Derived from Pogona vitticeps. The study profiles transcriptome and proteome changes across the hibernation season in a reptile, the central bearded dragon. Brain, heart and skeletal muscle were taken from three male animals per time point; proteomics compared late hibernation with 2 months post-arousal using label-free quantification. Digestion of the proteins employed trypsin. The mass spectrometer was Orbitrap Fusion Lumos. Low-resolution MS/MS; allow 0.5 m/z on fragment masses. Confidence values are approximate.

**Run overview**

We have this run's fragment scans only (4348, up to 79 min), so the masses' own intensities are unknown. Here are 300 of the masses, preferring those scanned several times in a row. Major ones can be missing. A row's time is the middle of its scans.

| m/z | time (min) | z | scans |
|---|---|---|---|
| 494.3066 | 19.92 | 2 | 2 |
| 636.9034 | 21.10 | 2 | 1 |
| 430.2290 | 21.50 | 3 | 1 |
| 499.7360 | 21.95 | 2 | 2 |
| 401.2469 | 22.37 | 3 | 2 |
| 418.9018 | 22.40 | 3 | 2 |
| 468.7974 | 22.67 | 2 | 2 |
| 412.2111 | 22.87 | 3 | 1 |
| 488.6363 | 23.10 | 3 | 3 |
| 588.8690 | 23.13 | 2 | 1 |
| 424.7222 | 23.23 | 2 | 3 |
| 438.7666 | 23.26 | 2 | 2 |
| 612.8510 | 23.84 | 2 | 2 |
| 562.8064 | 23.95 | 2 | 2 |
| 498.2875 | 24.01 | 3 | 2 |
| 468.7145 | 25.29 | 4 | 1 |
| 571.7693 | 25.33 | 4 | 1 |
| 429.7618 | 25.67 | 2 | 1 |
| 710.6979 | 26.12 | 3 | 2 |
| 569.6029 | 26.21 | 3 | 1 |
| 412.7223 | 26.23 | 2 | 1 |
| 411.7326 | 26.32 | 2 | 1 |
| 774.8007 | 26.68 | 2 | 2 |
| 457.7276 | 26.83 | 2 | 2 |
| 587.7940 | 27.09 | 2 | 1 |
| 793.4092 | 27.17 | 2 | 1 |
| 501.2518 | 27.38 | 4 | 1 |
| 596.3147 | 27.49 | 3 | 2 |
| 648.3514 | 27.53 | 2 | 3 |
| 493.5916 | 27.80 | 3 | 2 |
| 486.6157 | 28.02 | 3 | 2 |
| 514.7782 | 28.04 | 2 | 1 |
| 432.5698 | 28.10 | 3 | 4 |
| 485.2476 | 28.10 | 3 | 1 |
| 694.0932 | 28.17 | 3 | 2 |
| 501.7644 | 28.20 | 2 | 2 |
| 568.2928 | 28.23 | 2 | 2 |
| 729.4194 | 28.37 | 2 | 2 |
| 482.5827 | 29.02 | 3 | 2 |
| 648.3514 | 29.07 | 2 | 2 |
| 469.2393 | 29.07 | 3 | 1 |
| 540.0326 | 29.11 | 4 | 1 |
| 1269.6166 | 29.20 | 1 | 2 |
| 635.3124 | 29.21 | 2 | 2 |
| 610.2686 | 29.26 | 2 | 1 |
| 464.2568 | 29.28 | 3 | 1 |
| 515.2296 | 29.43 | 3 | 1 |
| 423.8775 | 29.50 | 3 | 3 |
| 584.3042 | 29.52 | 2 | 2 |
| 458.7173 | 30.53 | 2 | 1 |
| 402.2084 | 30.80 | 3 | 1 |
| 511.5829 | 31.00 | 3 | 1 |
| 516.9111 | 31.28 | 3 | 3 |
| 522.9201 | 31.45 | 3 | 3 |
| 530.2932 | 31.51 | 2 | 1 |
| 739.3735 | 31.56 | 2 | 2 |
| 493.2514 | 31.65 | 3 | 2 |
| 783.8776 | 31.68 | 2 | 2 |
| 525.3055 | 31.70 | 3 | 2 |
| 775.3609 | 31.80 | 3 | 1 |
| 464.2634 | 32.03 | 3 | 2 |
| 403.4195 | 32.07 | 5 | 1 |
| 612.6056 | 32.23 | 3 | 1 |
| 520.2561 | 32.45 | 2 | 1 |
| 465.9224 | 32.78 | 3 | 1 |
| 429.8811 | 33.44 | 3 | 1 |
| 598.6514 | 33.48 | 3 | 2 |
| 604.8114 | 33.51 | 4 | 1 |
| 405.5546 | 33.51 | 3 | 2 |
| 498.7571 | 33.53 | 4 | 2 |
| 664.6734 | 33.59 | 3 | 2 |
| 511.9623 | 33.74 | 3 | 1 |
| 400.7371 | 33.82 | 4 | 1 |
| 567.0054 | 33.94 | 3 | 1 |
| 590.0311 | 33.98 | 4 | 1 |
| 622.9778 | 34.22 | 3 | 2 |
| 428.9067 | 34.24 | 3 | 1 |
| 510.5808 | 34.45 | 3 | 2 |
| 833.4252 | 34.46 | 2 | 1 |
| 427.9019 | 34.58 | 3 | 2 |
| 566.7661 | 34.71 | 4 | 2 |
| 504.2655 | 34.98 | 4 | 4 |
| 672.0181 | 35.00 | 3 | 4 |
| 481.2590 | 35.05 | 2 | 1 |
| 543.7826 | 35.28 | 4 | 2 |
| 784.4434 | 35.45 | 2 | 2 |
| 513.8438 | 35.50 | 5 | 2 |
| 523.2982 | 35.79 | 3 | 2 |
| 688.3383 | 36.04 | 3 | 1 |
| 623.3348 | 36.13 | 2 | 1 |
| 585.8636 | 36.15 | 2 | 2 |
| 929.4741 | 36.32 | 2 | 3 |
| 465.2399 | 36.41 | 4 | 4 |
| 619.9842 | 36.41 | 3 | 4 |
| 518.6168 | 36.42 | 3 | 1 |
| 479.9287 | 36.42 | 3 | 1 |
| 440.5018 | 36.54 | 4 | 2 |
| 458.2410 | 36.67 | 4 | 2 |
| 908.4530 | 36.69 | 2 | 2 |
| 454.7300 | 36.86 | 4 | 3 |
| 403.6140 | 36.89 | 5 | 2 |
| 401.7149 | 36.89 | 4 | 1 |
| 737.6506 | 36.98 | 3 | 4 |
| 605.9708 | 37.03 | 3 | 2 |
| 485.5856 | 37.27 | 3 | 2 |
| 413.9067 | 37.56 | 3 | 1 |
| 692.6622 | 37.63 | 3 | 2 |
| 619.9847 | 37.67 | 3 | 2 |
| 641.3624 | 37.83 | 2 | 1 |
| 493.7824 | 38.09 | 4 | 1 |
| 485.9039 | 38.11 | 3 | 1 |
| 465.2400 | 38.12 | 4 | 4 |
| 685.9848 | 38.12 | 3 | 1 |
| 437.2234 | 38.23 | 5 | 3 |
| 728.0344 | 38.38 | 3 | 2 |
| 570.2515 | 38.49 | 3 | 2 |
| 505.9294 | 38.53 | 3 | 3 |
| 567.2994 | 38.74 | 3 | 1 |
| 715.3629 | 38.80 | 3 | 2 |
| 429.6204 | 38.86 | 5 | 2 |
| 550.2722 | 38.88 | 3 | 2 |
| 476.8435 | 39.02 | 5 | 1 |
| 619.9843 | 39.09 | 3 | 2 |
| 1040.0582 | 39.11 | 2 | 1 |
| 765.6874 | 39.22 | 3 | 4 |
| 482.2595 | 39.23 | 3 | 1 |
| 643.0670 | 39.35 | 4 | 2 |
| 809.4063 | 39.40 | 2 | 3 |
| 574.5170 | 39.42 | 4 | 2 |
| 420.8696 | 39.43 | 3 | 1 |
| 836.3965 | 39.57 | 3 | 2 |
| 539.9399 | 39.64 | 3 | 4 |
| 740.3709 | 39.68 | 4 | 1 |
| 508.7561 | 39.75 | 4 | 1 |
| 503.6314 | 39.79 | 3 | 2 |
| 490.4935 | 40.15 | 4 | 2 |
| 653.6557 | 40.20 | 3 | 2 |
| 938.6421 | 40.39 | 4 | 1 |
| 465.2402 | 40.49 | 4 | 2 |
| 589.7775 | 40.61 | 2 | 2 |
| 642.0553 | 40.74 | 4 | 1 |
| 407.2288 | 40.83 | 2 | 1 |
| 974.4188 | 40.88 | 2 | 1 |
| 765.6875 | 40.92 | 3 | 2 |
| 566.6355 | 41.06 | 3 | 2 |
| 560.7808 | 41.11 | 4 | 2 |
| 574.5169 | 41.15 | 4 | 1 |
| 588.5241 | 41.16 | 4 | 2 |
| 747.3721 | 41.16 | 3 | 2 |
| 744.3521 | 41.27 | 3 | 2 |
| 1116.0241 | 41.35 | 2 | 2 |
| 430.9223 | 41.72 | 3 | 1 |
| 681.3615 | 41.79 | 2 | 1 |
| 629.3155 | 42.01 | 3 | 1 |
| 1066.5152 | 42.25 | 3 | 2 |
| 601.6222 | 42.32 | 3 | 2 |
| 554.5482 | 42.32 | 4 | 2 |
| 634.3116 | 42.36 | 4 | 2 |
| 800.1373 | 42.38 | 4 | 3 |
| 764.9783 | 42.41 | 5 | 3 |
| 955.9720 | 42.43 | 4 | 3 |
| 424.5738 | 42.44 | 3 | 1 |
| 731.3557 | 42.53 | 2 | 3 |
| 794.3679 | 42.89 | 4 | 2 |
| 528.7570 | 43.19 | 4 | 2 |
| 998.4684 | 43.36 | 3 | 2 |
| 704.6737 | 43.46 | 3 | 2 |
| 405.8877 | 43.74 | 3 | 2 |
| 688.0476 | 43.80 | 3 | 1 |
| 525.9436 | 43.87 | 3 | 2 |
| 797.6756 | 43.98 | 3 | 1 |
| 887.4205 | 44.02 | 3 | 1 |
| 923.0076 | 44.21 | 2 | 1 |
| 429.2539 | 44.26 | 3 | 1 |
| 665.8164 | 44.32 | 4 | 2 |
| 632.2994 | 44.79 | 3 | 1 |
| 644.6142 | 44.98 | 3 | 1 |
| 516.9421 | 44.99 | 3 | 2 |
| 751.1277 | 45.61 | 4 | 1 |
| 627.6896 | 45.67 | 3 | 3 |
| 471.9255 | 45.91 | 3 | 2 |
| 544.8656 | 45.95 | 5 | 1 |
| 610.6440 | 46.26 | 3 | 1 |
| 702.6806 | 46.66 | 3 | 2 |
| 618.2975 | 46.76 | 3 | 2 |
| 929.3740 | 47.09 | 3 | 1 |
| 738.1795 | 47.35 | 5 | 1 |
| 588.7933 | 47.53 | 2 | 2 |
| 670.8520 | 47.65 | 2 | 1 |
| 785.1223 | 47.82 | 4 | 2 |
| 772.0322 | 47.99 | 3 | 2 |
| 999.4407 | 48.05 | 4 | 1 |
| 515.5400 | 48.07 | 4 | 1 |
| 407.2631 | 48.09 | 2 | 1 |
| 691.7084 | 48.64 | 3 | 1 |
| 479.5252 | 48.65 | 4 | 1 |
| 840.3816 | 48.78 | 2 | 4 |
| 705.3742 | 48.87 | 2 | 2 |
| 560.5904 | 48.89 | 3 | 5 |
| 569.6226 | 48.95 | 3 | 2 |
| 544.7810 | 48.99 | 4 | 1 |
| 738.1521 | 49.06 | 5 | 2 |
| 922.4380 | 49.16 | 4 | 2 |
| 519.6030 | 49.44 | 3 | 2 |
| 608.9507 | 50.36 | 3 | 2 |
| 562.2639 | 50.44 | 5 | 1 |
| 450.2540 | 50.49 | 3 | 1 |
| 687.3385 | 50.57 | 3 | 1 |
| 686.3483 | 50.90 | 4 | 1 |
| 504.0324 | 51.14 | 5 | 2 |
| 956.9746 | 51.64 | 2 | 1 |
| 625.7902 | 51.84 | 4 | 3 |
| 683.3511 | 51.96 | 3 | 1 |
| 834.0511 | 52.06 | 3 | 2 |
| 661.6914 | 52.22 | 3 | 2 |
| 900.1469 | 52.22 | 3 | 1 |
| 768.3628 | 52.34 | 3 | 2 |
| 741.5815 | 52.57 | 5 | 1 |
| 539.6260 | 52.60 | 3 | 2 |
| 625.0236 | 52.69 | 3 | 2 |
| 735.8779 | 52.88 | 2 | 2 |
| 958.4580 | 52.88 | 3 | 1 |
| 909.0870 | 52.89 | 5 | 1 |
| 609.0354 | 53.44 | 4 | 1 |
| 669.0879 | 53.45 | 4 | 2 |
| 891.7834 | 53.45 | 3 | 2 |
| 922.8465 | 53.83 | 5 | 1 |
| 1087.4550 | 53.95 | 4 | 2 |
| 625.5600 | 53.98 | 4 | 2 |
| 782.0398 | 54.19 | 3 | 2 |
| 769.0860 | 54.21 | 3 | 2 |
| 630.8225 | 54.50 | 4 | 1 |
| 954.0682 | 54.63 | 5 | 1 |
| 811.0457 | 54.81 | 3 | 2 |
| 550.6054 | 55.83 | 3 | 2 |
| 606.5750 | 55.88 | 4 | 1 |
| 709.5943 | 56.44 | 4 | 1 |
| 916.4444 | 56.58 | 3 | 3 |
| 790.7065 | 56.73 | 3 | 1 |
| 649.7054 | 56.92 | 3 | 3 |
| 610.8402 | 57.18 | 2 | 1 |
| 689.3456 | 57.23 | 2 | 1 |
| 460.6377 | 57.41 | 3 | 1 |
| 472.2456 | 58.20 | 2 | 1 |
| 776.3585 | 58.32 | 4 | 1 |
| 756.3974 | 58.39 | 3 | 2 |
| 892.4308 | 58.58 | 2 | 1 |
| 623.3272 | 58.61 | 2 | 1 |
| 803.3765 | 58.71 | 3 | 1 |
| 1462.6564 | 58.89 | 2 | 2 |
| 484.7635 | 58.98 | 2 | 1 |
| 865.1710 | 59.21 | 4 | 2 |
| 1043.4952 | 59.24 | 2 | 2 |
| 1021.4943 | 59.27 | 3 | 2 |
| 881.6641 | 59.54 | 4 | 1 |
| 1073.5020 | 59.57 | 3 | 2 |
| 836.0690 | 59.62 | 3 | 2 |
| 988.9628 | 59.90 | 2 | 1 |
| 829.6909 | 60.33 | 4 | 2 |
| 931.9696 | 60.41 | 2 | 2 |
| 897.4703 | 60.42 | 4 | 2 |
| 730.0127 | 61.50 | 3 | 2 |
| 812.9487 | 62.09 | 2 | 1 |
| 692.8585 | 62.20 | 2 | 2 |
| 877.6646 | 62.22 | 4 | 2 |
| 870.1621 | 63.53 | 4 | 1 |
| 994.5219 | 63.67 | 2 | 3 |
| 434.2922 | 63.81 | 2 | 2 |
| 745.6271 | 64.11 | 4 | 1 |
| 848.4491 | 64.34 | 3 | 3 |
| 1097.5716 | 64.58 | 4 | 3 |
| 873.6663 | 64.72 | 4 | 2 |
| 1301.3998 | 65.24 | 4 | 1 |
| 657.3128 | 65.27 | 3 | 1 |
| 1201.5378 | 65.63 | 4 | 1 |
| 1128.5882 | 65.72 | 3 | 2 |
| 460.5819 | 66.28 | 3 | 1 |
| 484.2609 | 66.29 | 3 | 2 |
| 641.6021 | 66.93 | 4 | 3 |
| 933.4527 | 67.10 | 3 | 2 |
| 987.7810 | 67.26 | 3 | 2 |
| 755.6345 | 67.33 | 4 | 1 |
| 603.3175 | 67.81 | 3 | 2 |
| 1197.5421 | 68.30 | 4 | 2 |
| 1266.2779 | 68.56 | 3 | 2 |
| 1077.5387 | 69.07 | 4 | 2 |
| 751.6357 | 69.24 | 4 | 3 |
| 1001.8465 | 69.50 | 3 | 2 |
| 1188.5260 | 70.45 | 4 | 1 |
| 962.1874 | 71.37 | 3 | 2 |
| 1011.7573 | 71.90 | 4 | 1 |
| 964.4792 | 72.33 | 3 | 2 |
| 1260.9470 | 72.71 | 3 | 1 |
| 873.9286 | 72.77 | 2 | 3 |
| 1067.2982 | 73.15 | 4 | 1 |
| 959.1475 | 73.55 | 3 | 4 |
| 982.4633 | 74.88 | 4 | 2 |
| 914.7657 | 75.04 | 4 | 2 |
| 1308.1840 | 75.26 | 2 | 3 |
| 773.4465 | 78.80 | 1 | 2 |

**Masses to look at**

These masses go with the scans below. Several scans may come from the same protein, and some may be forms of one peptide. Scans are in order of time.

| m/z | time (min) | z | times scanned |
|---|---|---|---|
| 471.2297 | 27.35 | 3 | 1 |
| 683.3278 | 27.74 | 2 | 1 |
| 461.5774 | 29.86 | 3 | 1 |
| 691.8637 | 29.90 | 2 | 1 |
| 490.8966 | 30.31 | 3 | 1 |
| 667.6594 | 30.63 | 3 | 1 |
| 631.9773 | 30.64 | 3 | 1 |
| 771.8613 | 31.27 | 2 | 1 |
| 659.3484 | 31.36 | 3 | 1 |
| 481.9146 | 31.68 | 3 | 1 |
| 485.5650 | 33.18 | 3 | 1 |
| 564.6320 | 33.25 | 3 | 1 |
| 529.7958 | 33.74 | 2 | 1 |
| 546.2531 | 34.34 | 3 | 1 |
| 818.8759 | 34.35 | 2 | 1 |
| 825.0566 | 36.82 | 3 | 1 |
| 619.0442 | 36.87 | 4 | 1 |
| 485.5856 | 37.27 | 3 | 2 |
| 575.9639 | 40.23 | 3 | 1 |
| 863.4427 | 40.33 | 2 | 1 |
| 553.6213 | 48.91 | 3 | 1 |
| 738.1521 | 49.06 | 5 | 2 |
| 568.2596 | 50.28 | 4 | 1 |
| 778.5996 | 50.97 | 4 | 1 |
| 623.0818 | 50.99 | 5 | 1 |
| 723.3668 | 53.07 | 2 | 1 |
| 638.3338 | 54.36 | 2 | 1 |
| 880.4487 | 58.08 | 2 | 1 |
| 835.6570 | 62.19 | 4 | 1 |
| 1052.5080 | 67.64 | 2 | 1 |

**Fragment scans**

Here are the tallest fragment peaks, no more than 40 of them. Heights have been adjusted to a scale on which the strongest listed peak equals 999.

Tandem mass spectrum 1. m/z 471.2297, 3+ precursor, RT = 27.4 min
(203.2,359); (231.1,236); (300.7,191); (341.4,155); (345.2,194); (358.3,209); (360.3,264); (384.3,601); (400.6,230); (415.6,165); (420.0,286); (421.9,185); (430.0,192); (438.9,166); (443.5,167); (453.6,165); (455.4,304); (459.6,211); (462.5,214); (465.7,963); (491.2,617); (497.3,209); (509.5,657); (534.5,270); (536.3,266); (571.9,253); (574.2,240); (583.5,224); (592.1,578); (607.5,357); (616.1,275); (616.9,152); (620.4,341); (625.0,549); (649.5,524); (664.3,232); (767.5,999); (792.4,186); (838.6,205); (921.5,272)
Ion assignments:
  360.3 y3
  438.9 y7^2
  491.2 y4
  536.3 b4
  574.2 y9^2
  620.4 y5
  625.0 y10^2
  664.3 b5
  792.4 b6
  921.5 b7
Sequences that fit:
1) YTRDQQEMKGR [confident, 99%]

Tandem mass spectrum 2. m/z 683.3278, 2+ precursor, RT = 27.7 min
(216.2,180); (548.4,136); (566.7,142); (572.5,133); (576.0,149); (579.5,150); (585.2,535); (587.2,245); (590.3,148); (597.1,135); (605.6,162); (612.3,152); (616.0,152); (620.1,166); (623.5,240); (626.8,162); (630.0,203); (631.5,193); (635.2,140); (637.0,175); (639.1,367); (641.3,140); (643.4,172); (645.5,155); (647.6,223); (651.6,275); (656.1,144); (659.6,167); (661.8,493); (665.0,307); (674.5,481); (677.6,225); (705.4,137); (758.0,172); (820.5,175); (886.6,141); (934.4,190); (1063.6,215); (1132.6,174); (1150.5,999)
Ion assignments:
  216.2 b2
  576.0 y10^2
  643.4 b6-H2O
  674.5 precursor-H2O^2
  705.4 y6
  820.5 y7
  934.4 y8
  1063.6 y9
  1132.6 y10-H2O
  1150.5 y10
Sequences that fit:
1) SKSENDTINTEK [probable, 90%]

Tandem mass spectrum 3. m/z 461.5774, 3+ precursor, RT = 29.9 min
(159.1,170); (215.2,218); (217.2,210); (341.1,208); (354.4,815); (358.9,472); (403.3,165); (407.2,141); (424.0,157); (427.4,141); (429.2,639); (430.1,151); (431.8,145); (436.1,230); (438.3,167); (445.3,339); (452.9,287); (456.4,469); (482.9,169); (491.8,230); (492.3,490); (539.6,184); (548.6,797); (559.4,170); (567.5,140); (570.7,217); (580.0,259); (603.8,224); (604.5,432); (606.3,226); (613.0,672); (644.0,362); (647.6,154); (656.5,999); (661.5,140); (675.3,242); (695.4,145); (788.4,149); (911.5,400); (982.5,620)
Ion assignments:
  159.1 b2
  438.3 y3
  456.4 y7^2
  482.9 y8-H2O^2
  491.8 y8^2
  548.6 y9^2
  559.4 b6
  567.5 y4
  613.0 y10^2
  656.5 y11^2
  695.4 y5
  911.5 y7
  982.5 y8
Sequences that fit:
1) ASEIASEKEYKK [confident, 99%]

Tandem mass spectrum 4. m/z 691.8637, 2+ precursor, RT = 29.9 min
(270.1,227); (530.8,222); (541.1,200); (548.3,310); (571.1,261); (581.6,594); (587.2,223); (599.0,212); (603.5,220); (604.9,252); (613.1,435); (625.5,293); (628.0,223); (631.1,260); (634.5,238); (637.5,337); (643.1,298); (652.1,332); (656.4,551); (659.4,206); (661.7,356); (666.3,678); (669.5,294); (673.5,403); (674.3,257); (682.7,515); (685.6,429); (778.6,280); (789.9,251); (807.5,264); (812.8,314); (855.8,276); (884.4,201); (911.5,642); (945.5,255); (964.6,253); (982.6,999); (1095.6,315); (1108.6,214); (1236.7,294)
The same neutral mass as scan 3, at another charge and at about the same time. The peaks in common include scan 3's y7, y8, y9^2, y10^2 and y11^2.
Ion assignments:
  270.1 b3-H2O
  541.1 b6-H2O
  548.3 y9^2
  613.1 y10^2
  656.4 y11^2
  682.7 precursor-H2O^2
  807.5 y6-NH3
  911.5 y7
  945.5 b9
  964.6 y8-H2O
  982.6 y8
  1095.6 y9
  1108.6 b10
  1236.7 b11
Sequences that fit:
1) ASEIASEKEYKK [confident, 99%]

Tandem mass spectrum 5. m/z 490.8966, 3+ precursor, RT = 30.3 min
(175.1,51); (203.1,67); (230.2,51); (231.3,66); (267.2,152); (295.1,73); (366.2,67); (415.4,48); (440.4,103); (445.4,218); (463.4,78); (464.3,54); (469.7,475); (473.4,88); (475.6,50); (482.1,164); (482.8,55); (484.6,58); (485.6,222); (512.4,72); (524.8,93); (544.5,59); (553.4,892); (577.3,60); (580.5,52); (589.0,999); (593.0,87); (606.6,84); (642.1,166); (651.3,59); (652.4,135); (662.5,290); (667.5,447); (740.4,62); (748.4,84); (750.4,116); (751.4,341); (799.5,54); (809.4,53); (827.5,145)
Ion assignments:
  267.2 a2
  295.1 b2
  366.2 b3
  445.4 b9-H2O^2 or y5-H2O
  463.4 y5
  553.4 y12^2
  589.0 y13^2
  651.3 y7
  662.5 y14^2
  748.4 y8
Sequences that fit:
1) M(+15.99)FAGGSRPSTGGSSR [confident, 99%]

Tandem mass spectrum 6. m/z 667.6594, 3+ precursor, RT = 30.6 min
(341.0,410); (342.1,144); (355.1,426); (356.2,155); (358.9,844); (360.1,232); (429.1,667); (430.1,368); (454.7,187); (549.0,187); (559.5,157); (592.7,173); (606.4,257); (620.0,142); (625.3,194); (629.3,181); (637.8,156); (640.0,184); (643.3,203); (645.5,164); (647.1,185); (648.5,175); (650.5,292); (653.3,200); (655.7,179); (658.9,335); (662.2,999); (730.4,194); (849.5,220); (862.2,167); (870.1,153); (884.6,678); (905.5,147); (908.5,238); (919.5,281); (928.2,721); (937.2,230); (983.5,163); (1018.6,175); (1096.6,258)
Ion assignments:
  559.5 y11^2
  592.7 b11^2
  730.4 y7
  884.6 b17^2
  928.2 b18^2
  983.5 b9
  1018.6 y10
Sequences that fit:
1) SSSRYESSVNSSPRATASK [probable, 90%]

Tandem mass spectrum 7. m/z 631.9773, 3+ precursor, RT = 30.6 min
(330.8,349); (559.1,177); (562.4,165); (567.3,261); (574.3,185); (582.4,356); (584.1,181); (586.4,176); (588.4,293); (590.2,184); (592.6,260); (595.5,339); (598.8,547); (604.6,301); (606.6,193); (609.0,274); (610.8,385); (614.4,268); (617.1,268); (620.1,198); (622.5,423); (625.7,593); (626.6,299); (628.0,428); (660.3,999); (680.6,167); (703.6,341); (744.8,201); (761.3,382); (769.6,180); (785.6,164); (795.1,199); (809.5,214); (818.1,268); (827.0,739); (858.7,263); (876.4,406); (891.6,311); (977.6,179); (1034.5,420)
Ion assignments:
  330.8 y5^2
  567.3 b11^2
  574.3 b16^3
  609.0 b12-H2O^2
  614.4 b6-NH3
  660.3 y5
  761.3 y6
  818.1 y15-H2O^2
  827.0 y15^2
  876.4 y7
  977.6 y8
  1034.5 y9
Sequences that fit:
1) IKGKGM(+15.99)QTGTDTPEMQR [probable, 90%]

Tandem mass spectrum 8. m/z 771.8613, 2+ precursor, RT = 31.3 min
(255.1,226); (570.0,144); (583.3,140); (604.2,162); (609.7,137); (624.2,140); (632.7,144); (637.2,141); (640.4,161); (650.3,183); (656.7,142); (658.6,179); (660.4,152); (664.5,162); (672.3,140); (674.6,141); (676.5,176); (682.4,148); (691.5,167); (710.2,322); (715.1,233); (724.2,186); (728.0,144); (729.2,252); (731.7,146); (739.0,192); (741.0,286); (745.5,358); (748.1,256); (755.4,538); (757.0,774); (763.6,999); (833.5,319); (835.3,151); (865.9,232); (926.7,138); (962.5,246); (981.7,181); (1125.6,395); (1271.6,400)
Ion assignments:
  255.1 y2-NH3
  682.4 a6
  710.2 b6
  833.5 y8
  962.5 y9
  1125.6 y10
  1271.6 b12
Sequences that fit:
1) SSSRYESSVNSSPR [probable, 90%]

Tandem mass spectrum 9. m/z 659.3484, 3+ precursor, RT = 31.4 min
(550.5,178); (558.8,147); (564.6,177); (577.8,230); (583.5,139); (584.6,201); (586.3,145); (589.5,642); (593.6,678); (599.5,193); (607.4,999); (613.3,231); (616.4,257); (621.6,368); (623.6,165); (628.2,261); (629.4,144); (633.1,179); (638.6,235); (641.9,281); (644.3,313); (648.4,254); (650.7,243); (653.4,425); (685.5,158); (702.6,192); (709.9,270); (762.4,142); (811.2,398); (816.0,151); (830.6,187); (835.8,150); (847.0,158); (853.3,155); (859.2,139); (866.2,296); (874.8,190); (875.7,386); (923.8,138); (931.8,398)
Ion assignments:
  653.4 precursor-H2O^3
  685.5 y6-NH3
  702.6 y6
  811.2 y14^2
  859.2 b15^2
  931.8 y16^2
Sequences that fit:
1) INQSEKQSTEEQSKVIK [probable, 90%]

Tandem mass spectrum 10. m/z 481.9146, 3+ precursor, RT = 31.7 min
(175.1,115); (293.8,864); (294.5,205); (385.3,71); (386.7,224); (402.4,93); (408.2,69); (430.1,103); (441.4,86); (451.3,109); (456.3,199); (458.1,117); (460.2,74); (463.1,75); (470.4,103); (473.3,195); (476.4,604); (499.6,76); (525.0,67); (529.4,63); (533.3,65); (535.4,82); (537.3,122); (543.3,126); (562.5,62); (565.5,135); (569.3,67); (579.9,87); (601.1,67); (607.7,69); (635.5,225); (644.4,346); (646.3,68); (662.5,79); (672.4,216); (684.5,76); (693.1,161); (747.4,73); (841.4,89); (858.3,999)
Ion assignments:
  175.1 y1
  293.8 y5^2
  385.3 y3-NH3
  386.7 y7^2
  402.4 y3
  430.1 y11^3 or b7^2
  451.3 y8^2
  456.3 y4-NH3
  473.3 y4
  543.3 b4
  569.3 y5-NH3
  579.9 y10^2
  635.5 b11^2 or y11-H2O^2
  644.4 y11^2
  672.4 b5
  684.5 y6-NH3
  858.3 b7
Sequences that fit:
1) REQEEADIAARR [confident, 99%]

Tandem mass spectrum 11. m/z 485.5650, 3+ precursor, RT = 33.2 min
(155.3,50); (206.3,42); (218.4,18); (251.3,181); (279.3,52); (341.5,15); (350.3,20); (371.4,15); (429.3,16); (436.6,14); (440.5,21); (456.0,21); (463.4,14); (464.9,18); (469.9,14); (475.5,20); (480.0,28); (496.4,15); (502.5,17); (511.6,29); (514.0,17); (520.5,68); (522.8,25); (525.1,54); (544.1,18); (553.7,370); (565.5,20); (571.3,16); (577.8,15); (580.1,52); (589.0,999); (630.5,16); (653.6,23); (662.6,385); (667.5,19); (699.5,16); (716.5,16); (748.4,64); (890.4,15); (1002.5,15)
Against scan 5, this peptide measures about 15.99 Da lighter. Shared peaks include scan 5's y8, y13^2 and y14^2. Moved by the same mass: that scan's b2 to 279.3, b3 to 350.3.
Ion assignments:
  251.3 a2
  279.3 b2
  350.3 b3
  480.0 precursor-H2O^3
  525.1 y11^2
  553.7 y12^2 or b12^2
  580.1 y13-H2O^2
  589.0 y13^2
  653.6 y14-H2O^2
  662.6 y14^2
  748.4 y8
Sequences that fit:
1) MFAGGSRPSTGGSSR [confident, 99%]

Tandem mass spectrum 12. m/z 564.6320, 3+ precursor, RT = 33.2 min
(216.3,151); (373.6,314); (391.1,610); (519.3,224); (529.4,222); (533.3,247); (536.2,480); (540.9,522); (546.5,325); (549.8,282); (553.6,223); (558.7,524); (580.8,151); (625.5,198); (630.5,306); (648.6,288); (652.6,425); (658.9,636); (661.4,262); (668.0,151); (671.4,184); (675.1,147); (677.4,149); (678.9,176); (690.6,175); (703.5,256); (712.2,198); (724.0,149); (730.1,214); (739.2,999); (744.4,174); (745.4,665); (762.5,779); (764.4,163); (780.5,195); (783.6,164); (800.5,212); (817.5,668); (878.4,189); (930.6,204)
Ion assignments:
  216.3 b2
  558.7 precursor-H2O^3
  661.4 b6
  703.5 y6
  724.0 b13^2
  730.1 y13-H2O^2
  739.2 y13^2
  744.4 b7-H2O
  762.5 b7
  764.4 b14-H2O^2
  800.5 y7-NH3
  817.5 y7
  930.6 y8
Sequences that fit:
1) SKSENDTINTEKVVK [confident, 99%]

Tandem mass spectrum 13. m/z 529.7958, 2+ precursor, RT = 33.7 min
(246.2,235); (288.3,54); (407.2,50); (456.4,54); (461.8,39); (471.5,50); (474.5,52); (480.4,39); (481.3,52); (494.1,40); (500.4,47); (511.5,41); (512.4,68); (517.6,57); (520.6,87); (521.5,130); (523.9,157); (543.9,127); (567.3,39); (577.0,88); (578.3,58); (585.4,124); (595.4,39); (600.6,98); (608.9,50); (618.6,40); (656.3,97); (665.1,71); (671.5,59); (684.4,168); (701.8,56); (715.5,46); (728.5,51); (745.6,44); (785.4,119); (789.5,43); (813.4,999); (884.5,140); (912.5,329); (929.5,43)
Ion assignments:
  246.2 y2
  474.5 y4
  520.6 precursor-H2O^2
  567.3 b5-H2O
  585.4 b5
  684.4 b6
  785.4 a7
  789.5 y7
  813.4 b7
  884.5 a8
  912.5 b8
Sequences that fit:
1) IREGEVEVK [confident, 99%]

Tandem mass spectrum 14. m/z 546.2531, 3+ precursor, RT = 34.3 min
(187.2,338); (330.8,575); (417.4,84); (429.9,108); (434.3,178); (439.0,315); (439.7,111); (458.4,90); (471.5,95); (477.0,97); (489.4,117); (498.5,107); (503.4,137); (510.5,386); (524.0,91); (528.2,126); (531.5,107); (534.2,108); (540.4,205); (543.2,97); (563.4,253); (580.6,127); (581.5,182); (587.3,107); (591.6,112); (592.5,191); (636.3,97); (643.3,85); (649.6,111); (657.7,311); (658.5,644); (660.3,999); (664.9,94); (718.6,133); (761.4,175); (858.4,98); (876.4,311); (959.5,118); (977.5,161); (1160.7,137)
Ion assignments:
  330.8 b7^2
  429.9 b9-H2O^2 or y7-H2O^2
  434.3 y3
  439.0 y7^2 or b9^2
  489.4 y8^2 or b10^2
  540.4 precursor-H2O^3
  563.4 y4
  643.3 y5-NH3 or b7-NH3
  660.3 y5 or b7
  761.4 y6 or b8
  858.4 b9-H2O or y7-H2O
  876.4 y7 or b9
  959.5 b10-H2O or y8-H2O
  977.5 y8 or b10
Sequences that fit:
1) GKGMQTGTDTPEMQR [confident, 99%]

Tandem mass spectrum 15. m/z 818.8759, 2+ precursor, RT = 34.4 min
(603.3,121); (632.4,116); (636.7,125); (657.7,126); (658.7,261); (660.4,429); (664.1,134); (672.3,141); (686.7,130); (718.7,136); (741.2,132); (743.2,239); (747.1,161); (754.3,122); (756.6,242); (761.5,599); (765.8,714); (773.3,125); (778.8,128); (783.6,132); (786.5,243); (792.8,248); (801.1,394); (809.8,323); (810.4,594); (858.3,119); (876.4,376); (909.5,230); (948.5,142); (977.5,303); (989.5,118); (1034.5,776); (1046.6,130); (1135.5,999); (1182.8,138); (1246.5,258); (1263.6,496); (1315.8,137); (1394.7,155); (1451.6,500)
Relative to scan 7, this peptide measures about 257.17 Da lighter. Recurring here: that scan's y7, y8 and y9.
Ion assignments:
  603.3 b6
  632.4 y11^2 or a7
  660.4 y5 or b7
  761.5 y6 or b8
  809.8 precursor-H2O^2
  858.3 b9-H2O or y7-H2O
  876.4 y7
  977.5 y8
  1034.5 y9
  1135.5 y10
  1246.5 y11-NH3
  1263.6 y11
  1394.7 y12
  1451.6 y13
Sequences that fit:
1) GKGMQTGTDTPEMQR [confident, 99%]

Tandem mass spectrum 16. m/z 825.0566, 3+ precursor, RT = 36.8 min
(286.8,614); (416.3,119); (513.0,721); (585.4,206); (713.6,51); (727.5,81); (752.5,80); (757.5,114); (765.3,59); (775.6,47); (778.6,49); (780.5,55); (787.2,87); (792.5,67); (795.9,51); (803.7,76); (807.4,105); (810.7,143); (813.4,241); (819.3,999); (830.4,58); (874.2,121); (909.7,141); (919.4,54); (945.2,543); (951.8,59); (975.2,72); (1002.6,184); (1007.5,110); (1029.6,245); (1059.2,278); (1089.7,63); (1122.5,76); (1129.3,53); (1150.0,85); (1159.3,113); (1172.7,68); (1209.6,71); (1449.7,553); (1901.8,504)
Ion assignments:
  286.8 y5^2
  416.3 y4
  513.0 y9^2
  585.4 b5
  727.5 b7
  752.5 y22-H2O^3
  757.5 y7-NH3
  787.2 y15^2
  819.3 precursor-H2O^3
  830.4 y16^2
  874.2 y17^2
  909.7 y18^2
  919.4 y8-H2O
  945.2 y19^2
  951.8 b19^2
  1002.6 y20^2
  1007.5 y9-NH3
  1029.6 b20^2
  1059.2 y21^2
  1089.7 b11
  1122.5 y10-NH3
  1150.0 b23^2
  1209.6 y11-NH3
  1449.7 b15
  1901.8 b19
Sequences that fit:
1) LSRLDAASSSTGTSDSYSDRPSGR [confident, 99%]

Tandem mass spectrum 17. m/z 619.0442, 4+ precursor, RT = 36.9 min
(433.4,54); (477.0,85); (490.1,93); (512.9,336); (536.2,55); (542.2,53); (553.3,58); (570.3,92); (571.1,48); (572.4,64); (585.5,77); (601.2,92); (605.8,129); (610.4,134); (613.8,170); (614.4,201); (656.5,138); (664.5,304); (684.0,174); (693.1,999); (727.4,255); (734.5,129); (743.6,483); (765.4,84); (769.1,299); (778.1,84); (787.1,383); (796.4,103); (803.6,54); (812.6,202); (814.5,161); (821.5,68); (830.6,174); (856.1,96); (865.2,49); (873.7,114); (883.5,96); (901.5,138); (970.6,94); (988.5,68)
Same neutral mass as scan 16, at another charge and at about the same time. Shared peaks include that scan's b5, b7, y9^2, y15^2 and y16^2.
Ion assignments:
  512.9 y9^2
  570.3 y10^2
  572.4 y5
  585.5 b5
  613.8 y11^2
  656.5 b6
  664.5 y12^2
  684.0 y13-H2O^2
  693.1 y13^2
  727.4 b7
  734.5 y14-H2O^2
  743.6 y14^2
  769.1 b16^2
  778.1 y15-H2O^2
  787.1 y15^2
  796.4 b8-H2O
  814.5 b8
  821.5 y16-H2O^2
  830.6 y16^2
  883.5 b9-H2O
  901.5 b9
  970.6 b10-H2O
  988.5 b10
Sequences that fit:
1) LSRLDAASSSTGTSDSYSDRPSGR [confident, 99%]

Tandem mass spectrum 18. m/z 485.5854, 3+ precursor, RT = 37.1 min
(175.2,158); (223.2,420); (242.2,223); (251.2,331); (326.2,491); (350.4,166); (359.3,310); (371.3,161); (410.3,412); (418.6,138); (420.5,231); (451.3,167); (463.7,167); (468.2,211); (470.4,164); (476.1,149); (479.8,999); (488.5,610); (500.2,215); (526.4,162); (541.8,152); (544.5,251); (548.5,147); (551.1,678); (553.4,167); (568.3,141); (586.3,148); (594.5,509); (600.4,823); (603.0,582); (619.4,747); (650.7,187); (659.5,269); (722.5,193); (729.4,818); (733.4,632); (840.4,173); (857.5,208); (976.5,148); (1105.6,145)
Ion assignments:
  175.2 y1
  223.2 a2
  251.2 b2
  326.2 y8^3
  350.4 b3
  359.3 y3
  418.6 b7^2
  451.3 a4
  470.4 y4-H2O
  479.8 precursor-H2O^3
  488.5 y4
  544.5 y9-H2O^2
  553.4 y9^2
  594.5 b5
  603.0 y10^2
  619.4 y5
  650.7 y11-H2O^2
  659.5 y11^2
  722.5 b6
  733.4 y6
  976.5 y8
  1105.6 y9
Sequences that fit:
1) HIVEDKNMELAR [confident, 99%]

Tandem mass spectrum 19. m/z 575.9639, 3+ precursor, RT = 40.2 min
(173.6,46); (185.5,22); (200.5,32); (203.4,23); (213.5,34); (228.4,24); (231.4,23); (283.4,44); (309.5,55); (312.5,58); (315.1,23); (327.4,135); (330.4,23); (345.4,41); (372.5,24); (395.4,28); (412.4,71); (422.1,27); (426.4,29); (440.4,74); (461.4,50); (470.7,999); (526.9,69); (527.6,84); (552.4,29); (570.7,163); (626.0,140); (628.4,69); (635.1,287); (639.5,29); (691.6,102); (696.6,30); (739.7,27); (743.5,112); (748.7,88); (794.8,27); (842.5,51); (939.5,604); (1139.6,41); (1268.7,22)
Ion assignments:
  327.4 b3-H2O
  345.4 b3
  422.1 y7^2
  470.7 y8^2
  526.9 y9^2
  570.7 y10^2
  626.0 y11-H2O^2
  628.4 y5
  635.1 y11^2
  691.6 y12^2
  743.5 y6
  748.7 y13^2
  842.5 y7
  939.5 y8
  1139.6 y10
  1268.7 y11
Sequences that fit:
1) ETNLESIPVDTHSKR [confident, 99%]

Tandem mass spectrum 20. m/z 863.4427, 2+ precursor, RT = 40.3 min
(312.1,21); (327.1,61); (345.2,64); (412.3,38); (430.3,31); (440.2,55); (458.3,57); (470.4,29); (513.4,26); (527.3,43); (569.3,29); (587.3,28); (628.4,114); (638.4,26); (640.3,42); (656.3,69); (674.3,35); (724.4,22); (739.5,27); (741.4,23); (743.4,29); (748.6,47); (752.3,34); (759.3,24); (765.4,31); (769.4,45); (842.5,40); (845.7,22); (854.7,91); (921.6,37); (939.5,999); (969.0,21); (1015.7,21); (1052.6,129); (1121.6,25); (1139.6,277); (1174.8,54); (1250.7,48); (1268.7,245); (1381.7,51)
Same neutral mass as scan 19, at another charge and at about the same time. Recurring here: scan 19's y5, y6, y7, y8, y8^2, y10, y11 and y13^2.
Ion assignments:
  327.1 b3-H2O
  345.2 b3
  430.3 a4
  440.2 b4-H2O
  458.3 b4
  470.4 y8^2
  527.3 y4
  569.3 b5-H2O
  587.3 b5
  628.4 y5
  656.3 b6-H2O
  674.3 b6
  743.4 y6
  748.6 y13^2
  769.4 b7-H2O
  842.5 y7
  854.7 precursor-H2O^2
  921.6 y8-H2O
  939.5 y8
  1052.6 y9
  1121.6 y10-H2O
  1139.6 y10
  1250.7 y11-H2O
  1268.7 y11
  1381.7 y12
Sequences that fit:
1) ETNLESIPVDTHSKR [confident, 99%]

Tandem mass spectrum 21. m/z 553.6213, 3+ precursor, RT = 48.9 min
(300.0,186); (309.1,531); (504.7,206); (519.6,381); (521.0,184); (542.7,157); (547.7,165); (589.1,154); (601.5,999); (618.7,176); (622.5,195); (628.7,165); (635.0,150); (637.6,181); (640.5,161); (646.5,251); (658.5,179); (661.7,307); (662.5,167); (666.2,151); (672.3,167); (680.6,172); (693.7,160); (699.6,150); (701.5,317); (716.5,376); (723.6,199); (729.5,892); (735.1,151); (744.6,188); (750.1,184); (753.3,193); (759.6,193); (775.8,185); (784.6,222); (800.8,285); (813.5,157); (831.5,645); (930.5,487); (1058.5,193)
Ion assignments:
  309.1 b6^2
  519.6 b5
  521.0 b10-H2O^2
  601.5 y5
  716.5 y6
  723.6 y13^2
  729.5 b7
  831.5 y7
  930.5 y8
  1058.5 b10
Sequences that fit:
1) GRGFTPIVDDPVTER [confident, 99%]

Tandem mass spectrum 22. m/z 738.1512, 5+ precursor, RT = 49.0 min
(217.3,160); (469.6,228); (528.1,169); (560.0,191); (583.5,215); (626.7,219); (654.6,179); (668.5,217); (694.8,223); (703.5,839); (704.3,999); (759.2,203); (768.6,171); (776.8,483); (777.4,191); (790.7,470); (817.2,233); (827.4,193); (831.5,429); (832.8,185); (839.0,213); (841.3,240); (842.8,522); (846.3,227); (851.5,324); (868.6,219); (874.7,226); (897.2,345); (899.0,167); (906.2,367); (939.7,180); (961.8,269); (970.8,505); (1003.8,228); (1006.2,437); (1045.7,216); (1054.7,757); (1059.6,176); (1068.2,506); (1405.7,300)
Ion assignments: -
Sequences that fit: none found

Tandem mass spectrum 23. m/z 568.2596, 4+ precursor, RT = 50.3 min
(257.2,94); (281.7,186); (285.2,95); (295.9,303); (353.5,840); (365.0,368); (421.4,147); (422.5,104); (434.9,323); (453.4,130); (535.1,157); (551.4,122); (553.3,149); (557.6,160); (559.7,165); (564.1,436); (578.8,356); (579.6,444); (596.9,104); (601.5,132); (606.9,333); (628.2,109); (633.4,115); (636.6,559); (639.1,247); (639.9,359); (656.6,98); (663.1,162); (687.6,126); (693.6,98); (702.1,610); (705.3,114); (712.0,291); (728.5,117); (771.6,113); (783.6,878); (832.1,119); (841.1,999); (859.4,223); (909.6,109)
Ion assignments:
  257.2 a2
  285.2 b2
  295.9 b5^2
  353.5 b6^2
  365.0 y5^2
  434.9 b7^2
  453.4 b4
  557.6 b9^2
  564.1 precursor-H2O^4
  578.8 y9^2
  601.5 b10^2
  606.9 y14^3
  636.6 y10^2
  639.1 y15^3
  702.1 y11^2
  705.3 b6
  712.0 y17^3
  728.5 y5
  783.6 y12^2
  841.1 y13^2
  909.6 y14^2
Sequences that fit:
1) HFAPHDYMDSPEDIFHRR [confident, 99%]

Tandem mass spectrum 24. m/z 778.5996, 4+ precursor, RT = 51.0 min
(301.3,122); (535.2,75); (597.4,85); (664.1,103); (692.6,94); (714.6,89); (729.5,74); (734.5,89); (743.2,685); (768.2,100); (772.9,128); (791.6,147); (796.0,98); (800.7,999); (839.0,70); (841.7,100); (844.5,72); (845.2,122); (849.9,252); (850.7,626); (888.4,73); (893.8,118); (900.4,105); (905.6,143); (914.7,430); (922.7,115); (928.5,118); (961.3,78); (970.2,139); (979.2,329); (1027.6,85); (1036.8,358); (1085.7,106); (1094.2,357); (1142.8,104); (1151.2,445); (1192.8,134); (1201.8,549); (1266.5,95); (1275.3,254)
Ion assignments:
  301.3 a4
  597.4 y4
  664.1 y10^2
  714.6 y11^2
  743.2 y12^2
  800.7 y13^2
  844.5 y21-H2O^3
  849.9 y14^2
  905.6 y15-H2O^2
  914.7 y15^2
  928.5 y23^3
  970.2 y16-H2O^2
  979.2 y16^2
  1027.6 y17-H2O^2
  1036.8 y17^2
  1094.2 y18^2
  1151.2 y19^2
  1201.8 y20^2
  1275.3 y21^2
Sequences that fit:
1) GTGISFFTNDDEEVDGTEEVKEDRHER [confident, 99%]

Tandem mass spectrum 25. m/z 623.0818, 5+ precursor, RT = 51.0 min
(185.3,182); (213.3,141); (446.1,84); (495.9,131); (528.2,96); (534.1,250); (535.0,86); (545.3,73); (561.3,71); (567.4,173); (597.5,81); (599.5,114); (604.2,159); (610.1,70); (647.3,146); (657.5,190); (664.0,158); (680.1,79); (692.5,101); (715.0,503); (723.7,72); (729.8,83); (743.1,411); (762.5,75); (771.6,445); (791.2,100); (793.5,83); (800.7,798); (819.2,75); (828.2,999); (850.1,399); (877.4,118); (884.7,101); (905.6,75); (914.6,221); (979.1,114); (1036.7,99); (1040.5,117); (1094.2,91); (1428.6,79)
The same neutral mass as scan 24, at another charge and at about the same time. Shared peaks include scan 24's y10^2, y12^2, y13^2, y14^2, y15^2, y16^2, y17^2 and y18^2.
Ion assignments:
  534.1 y13^3
  545.3 b6-H2O
  567.4 y14^3
  597.5 y4
  599.5 y9^2
  610.1 y15^3
  664.0 y10^2
  723.7 y18-H2O^3
  729.8 y18^3
  743.1 y12^2
  793.5 b8-H2O
  800.7 y13^2
  850.1 y14^2
  884.7 b17-H2O^2
  905.6 y15-H2O^2
  914.6 y15^2
  979.1 y16^2
  1036.7 y17^2
  1040.5 b10
  1094.2 y18^2
Sequences that fit:
1) GTGISFFTNDDEEVDGTEEVKEDRHER [probable, 90%]

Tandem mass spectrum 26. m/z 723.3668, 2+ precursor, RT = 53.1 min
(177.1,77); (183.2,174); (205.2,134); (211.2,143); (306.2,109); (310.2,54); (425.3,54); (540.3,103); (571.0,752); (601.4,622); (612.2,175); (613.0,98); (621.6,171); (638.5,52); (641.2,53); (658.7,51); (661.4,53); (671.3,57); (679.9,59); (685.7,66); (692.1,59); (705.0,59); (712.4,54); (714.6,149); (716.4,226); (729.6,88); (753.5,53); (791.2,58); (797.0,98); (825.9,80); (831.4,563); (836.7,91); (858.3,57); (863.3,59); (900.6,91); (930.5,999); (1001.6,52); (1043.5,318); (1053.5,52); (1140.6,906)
Relative to scan 21, the neutral mass is about 213.12 Da lighter. Recurring here: that scan's y5, y6, y7 and y8. Shifted by that mass: that scan's b5 to 306.2 (b3 here).
Ion assignments:
  177.1 a2
  205.2 b2
  306.2 b3
  571.0 y10^2
  601.4 y5
  621.6 y11^2
  712.4 b7-H2O
  714.6 precursor-H2O^2
  716.4 y6
  831.4 y7
  930.5 y8
  1043.5 y9
  1140.6 y10
Sequences that fit:
1) GFTPIVDDPVTER [confident, 99%]

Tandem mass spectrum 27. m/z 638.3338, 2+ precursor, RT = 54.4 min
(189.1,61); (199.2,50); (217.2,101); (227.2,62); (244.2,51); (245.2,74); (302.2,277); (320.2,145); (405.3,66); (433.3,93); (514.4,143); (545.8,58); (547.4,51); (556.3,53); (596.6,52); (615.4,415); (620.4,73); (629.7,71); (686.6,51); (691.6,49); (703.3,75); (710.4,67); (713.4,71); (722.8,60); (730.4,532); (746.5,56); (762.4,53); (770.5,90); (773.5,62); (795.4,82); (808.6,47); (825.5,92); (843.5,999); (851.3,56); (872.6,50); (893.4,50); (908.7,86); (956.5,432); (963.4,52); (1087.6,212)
Ion assignments:
  189.1 b2
  302.2 b3-H2O
  320.2 b3
  405.3 a4
  433.3 b4
  514.4 y4
  615.4 y5
  713.4 y6-NH3
  730.4 y6
  762.4 b7
  825.5 y7-H2O
  843.5 y7
  956.5 y8
  1087.6 y9
Sequences that fit:
1) STMILDTPELR [confident, 99%]

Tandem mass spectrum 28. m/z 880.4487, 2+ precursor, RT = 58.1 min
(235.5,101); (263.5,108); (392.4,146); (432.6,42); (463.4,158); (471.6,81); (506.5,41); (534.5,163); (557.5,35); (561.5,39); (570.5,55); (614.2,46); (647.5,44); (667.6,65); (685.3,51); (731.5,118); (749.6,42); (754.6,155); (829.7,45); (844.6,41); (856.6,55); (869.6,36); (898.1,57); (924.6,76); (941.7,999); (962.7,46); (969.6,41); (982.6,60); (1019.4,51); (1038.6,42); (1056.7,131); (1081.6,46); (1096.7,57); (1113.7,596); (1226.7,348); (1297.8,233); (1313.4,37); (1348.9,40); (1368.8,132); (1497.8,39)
Ion assignments:
  235.5 a2
  263.5 b2
  392.4 b3
  432.6 y3
  463.4 b4
  471.6 y8^2
  506.5 a5
  534.5 b5
  557.5 y10^2
  561.5 y4
  614.2 y11^2
  647.5 b6
  685.3 y13^2
  731.5 y6
  749.6 y14^2
  844.6 y7
  924.6 y8-NH3
  941.7 y8
  1038.6 y9-H2O
  1056.7 y9
  1096.7 y10-NH3
  1113.7 y10
  1226.7 y11
  1297.8 y12
  1368.8 y13
  1497.8 y14
Sequences that fit:
1) DFEAALGDPIGLEKER [confident, 99%]

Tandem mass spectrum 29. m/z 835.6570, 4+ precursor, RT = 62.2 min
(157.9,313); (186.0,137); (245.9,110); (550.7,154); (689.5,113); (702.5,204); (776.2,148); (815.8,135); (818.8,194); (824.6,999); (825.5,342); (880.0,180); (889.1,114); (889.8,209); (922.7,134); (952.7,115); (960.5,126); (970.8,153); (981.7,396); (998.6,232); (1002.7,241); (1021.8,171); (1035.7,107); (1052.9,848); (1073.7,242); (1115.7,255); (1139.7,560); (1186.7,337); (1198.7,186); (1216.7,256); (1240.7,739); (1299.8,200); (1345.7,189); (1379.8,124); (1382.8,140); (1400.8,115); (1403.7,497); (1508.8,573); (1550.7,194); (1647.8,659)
Ion assignments:
  689.5 y5
  702.5 y11^2
  776.2 y12^2
  815.8 y13-H2O^2 or y13-NH3^2
  818.8 y6
  824.6 y13^2
  880.0 y14-H2O^2
  889.1 y14^2
  970.8 y15^2
  981.7 y7
  998.6 y24^3
  1035.7 y8-NH3
  1052.9 y25^3 or y8
  1073.7 b9
  1139.7 y9
  1186.7 b10
  1240.7 y10
  1299.8 b11
  1382.8 y22^2 or b12-H2O
  1400.8 b12
  1403.7 y11
  1550.7 y12
  1647.8 y13
Sequences that fit:
1) AIYDIERPDLITYEPFYTSAYEEKQER [confident, 99%]

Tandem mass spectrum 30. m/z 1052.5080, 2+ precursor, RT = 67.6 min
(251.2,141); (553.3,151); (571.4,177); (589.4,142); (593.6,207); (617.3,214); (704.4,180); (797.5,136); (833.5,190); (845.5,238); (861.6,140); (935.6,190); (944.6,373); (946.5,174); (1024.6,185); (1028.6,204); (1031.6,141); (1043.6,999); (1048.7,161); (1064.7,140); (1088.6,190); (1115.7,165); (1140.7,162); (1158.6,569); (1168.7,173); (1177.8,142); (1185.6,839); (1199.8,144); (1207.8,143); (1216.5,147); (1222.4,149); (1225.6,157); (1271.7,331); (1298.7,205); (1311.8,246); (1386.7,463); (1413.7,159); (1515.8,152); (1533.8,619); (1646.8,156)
Ion assignments:
  553.3 b6-H2O
  571.4 b6
  589.4 y5
  704.4 y6
  833.5 y7 or b8
  935.6 y17-H2O^2
  944.6 y17^2
  946.5 y8 or b9
  1140.7 y10-H2O or b11-H2O
  1158.6 y10
  1271.7 y11
  1386.7 y12
  1515.8 b14
  1533.8 y13
  1646.8 y14
Sequences that fit:
1) TDPGSIFDIDPLEDNIQSK [confident, 99%]

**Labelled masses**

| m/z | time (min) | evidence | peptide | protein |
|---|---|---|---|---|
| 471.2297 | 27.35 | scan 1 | YTRDQQEMKGR | NEBL |
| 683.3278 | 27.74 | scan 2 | SKSENDTINTEK | SORBS1 |
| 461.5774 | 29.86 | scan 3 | ASEIASEKEYKK | NEBL |
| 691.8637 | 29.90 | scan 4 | ASEIASEKEYKK | NEBL |
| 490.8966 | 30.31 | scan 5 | M(+15.99)FAGGSRPSTGGSSR | VIM |
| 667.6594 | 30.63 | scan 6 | SSSRYESSVNSSPRATASK | ABLIM1 |
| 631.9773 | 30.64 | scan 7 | IKGKGM(+15.99)QTGTDTPEMQR | NEBL |
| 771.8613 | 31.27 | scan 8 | SSSRYESSVNSSPR | ABLIM1 |
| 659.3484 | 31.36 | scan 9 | INQSEKQSTEEQSKVIK | SORBS1 |
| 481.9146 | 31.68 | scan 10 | REQEEADIAARR | SORBS1 |
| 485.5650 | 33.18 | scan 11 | MFAGGSRPSTGGSSR | VIM |
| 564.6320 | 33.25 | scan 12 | SKSENDTINTEKVVK | SORBS1 |
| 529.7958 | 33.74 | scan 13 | IREGEVEVK | CAVIN1 |
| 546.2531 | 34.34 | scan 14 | GKGMQTGTDTPEMQR | NEBL |
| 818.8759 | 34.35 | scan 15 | GKGMQTGTDTPEMQR | NEBL |
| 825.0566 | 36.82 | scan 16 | LSRLDAASSSTGTSDSYSDRPSGR | PPP1R12B |
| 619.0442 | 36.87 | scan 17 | LSRLDAASSSTGTSDSYSDRPSGR | PPP1R12B |
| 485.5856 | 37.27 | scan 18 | HIVEDKNMELAR | NEBL |
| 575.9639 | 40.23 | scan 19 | ETNLESIPVDTHSKR | VIM |
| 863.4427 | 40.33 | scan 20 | ETNLESIPVDTHSKR | VIM |
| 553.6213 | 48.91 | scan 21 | GRGFTPIVDDPVTER | NEBL |
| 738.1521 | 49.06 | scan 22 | unknown | - |
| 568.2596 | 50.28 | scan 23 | HFAPHDYMDSPEDIFHRR | SORBS1 |
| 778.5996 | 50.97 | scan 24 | GTGISFFTNDDEEVDGTEEVKEDRHER | PPP1R12B |
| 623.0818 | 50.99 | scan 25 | GTGISFFTNDDEEVDGTEEVKEDRHER | PPP1R12B |
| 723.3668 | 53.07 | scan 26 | GFTPIVDDPVTER | NEBL |
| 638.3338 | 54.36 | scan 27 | STMILDTPELR | NEBL |
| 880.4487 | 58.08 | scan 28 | DFEAALGDPIGLEKER | SORBS1 |
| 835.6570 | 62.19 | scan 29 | AIYDIERPDLITYEPFYTSAYEEKQER | ABLIM1 |
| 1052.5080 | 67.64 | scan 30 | TDPGSIFDIDPLEDNIQSK | NEBL |

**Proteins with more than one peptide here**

- Scans 1, 3, 4, 7, 14, 15, 18, 21, 26, 27 and 30: 9 peptides of Nebulette isoform X1 (NEBL, A0A6J0UBW4). These scans cover residues 104-115, 564-580, 584-595, 764-785, 808-822 and 860-878 of its 1030 residues.
- Scans 2, 9, 10, 12, 23 and 28: 6 peptides of Sorbin and SH3 domain-containing protein 1 isoform X1 (SORBS1, A0ABM5FZZ8). These scans cover residues 596-612, 720-734, 906-921, 1464-1481 and 1497-1508 of its 2131 residues.
- Scans 5, 11, 19 and 20: 2 peptides of Vimentin (VIM, A0A6J0UNM8). These scans cover residues 14-28 and 424-438 of its 463 residues.
- Scans 6, 8 and 29: 3 peptides of Actin-binding LIM protein 1 isoform X21 (ABLIM1, A0ABM5G1U4). These scans cover residues 415-441 and 650-668 of its 794 residues.
- Scans 16, 17, 24 and 25: 2 peptides of Protein phosphatase 1 regulatory subunit (PPP1R12B, A0A6J0SPH2). These scans cover residues 856-906 of its 1048 residues.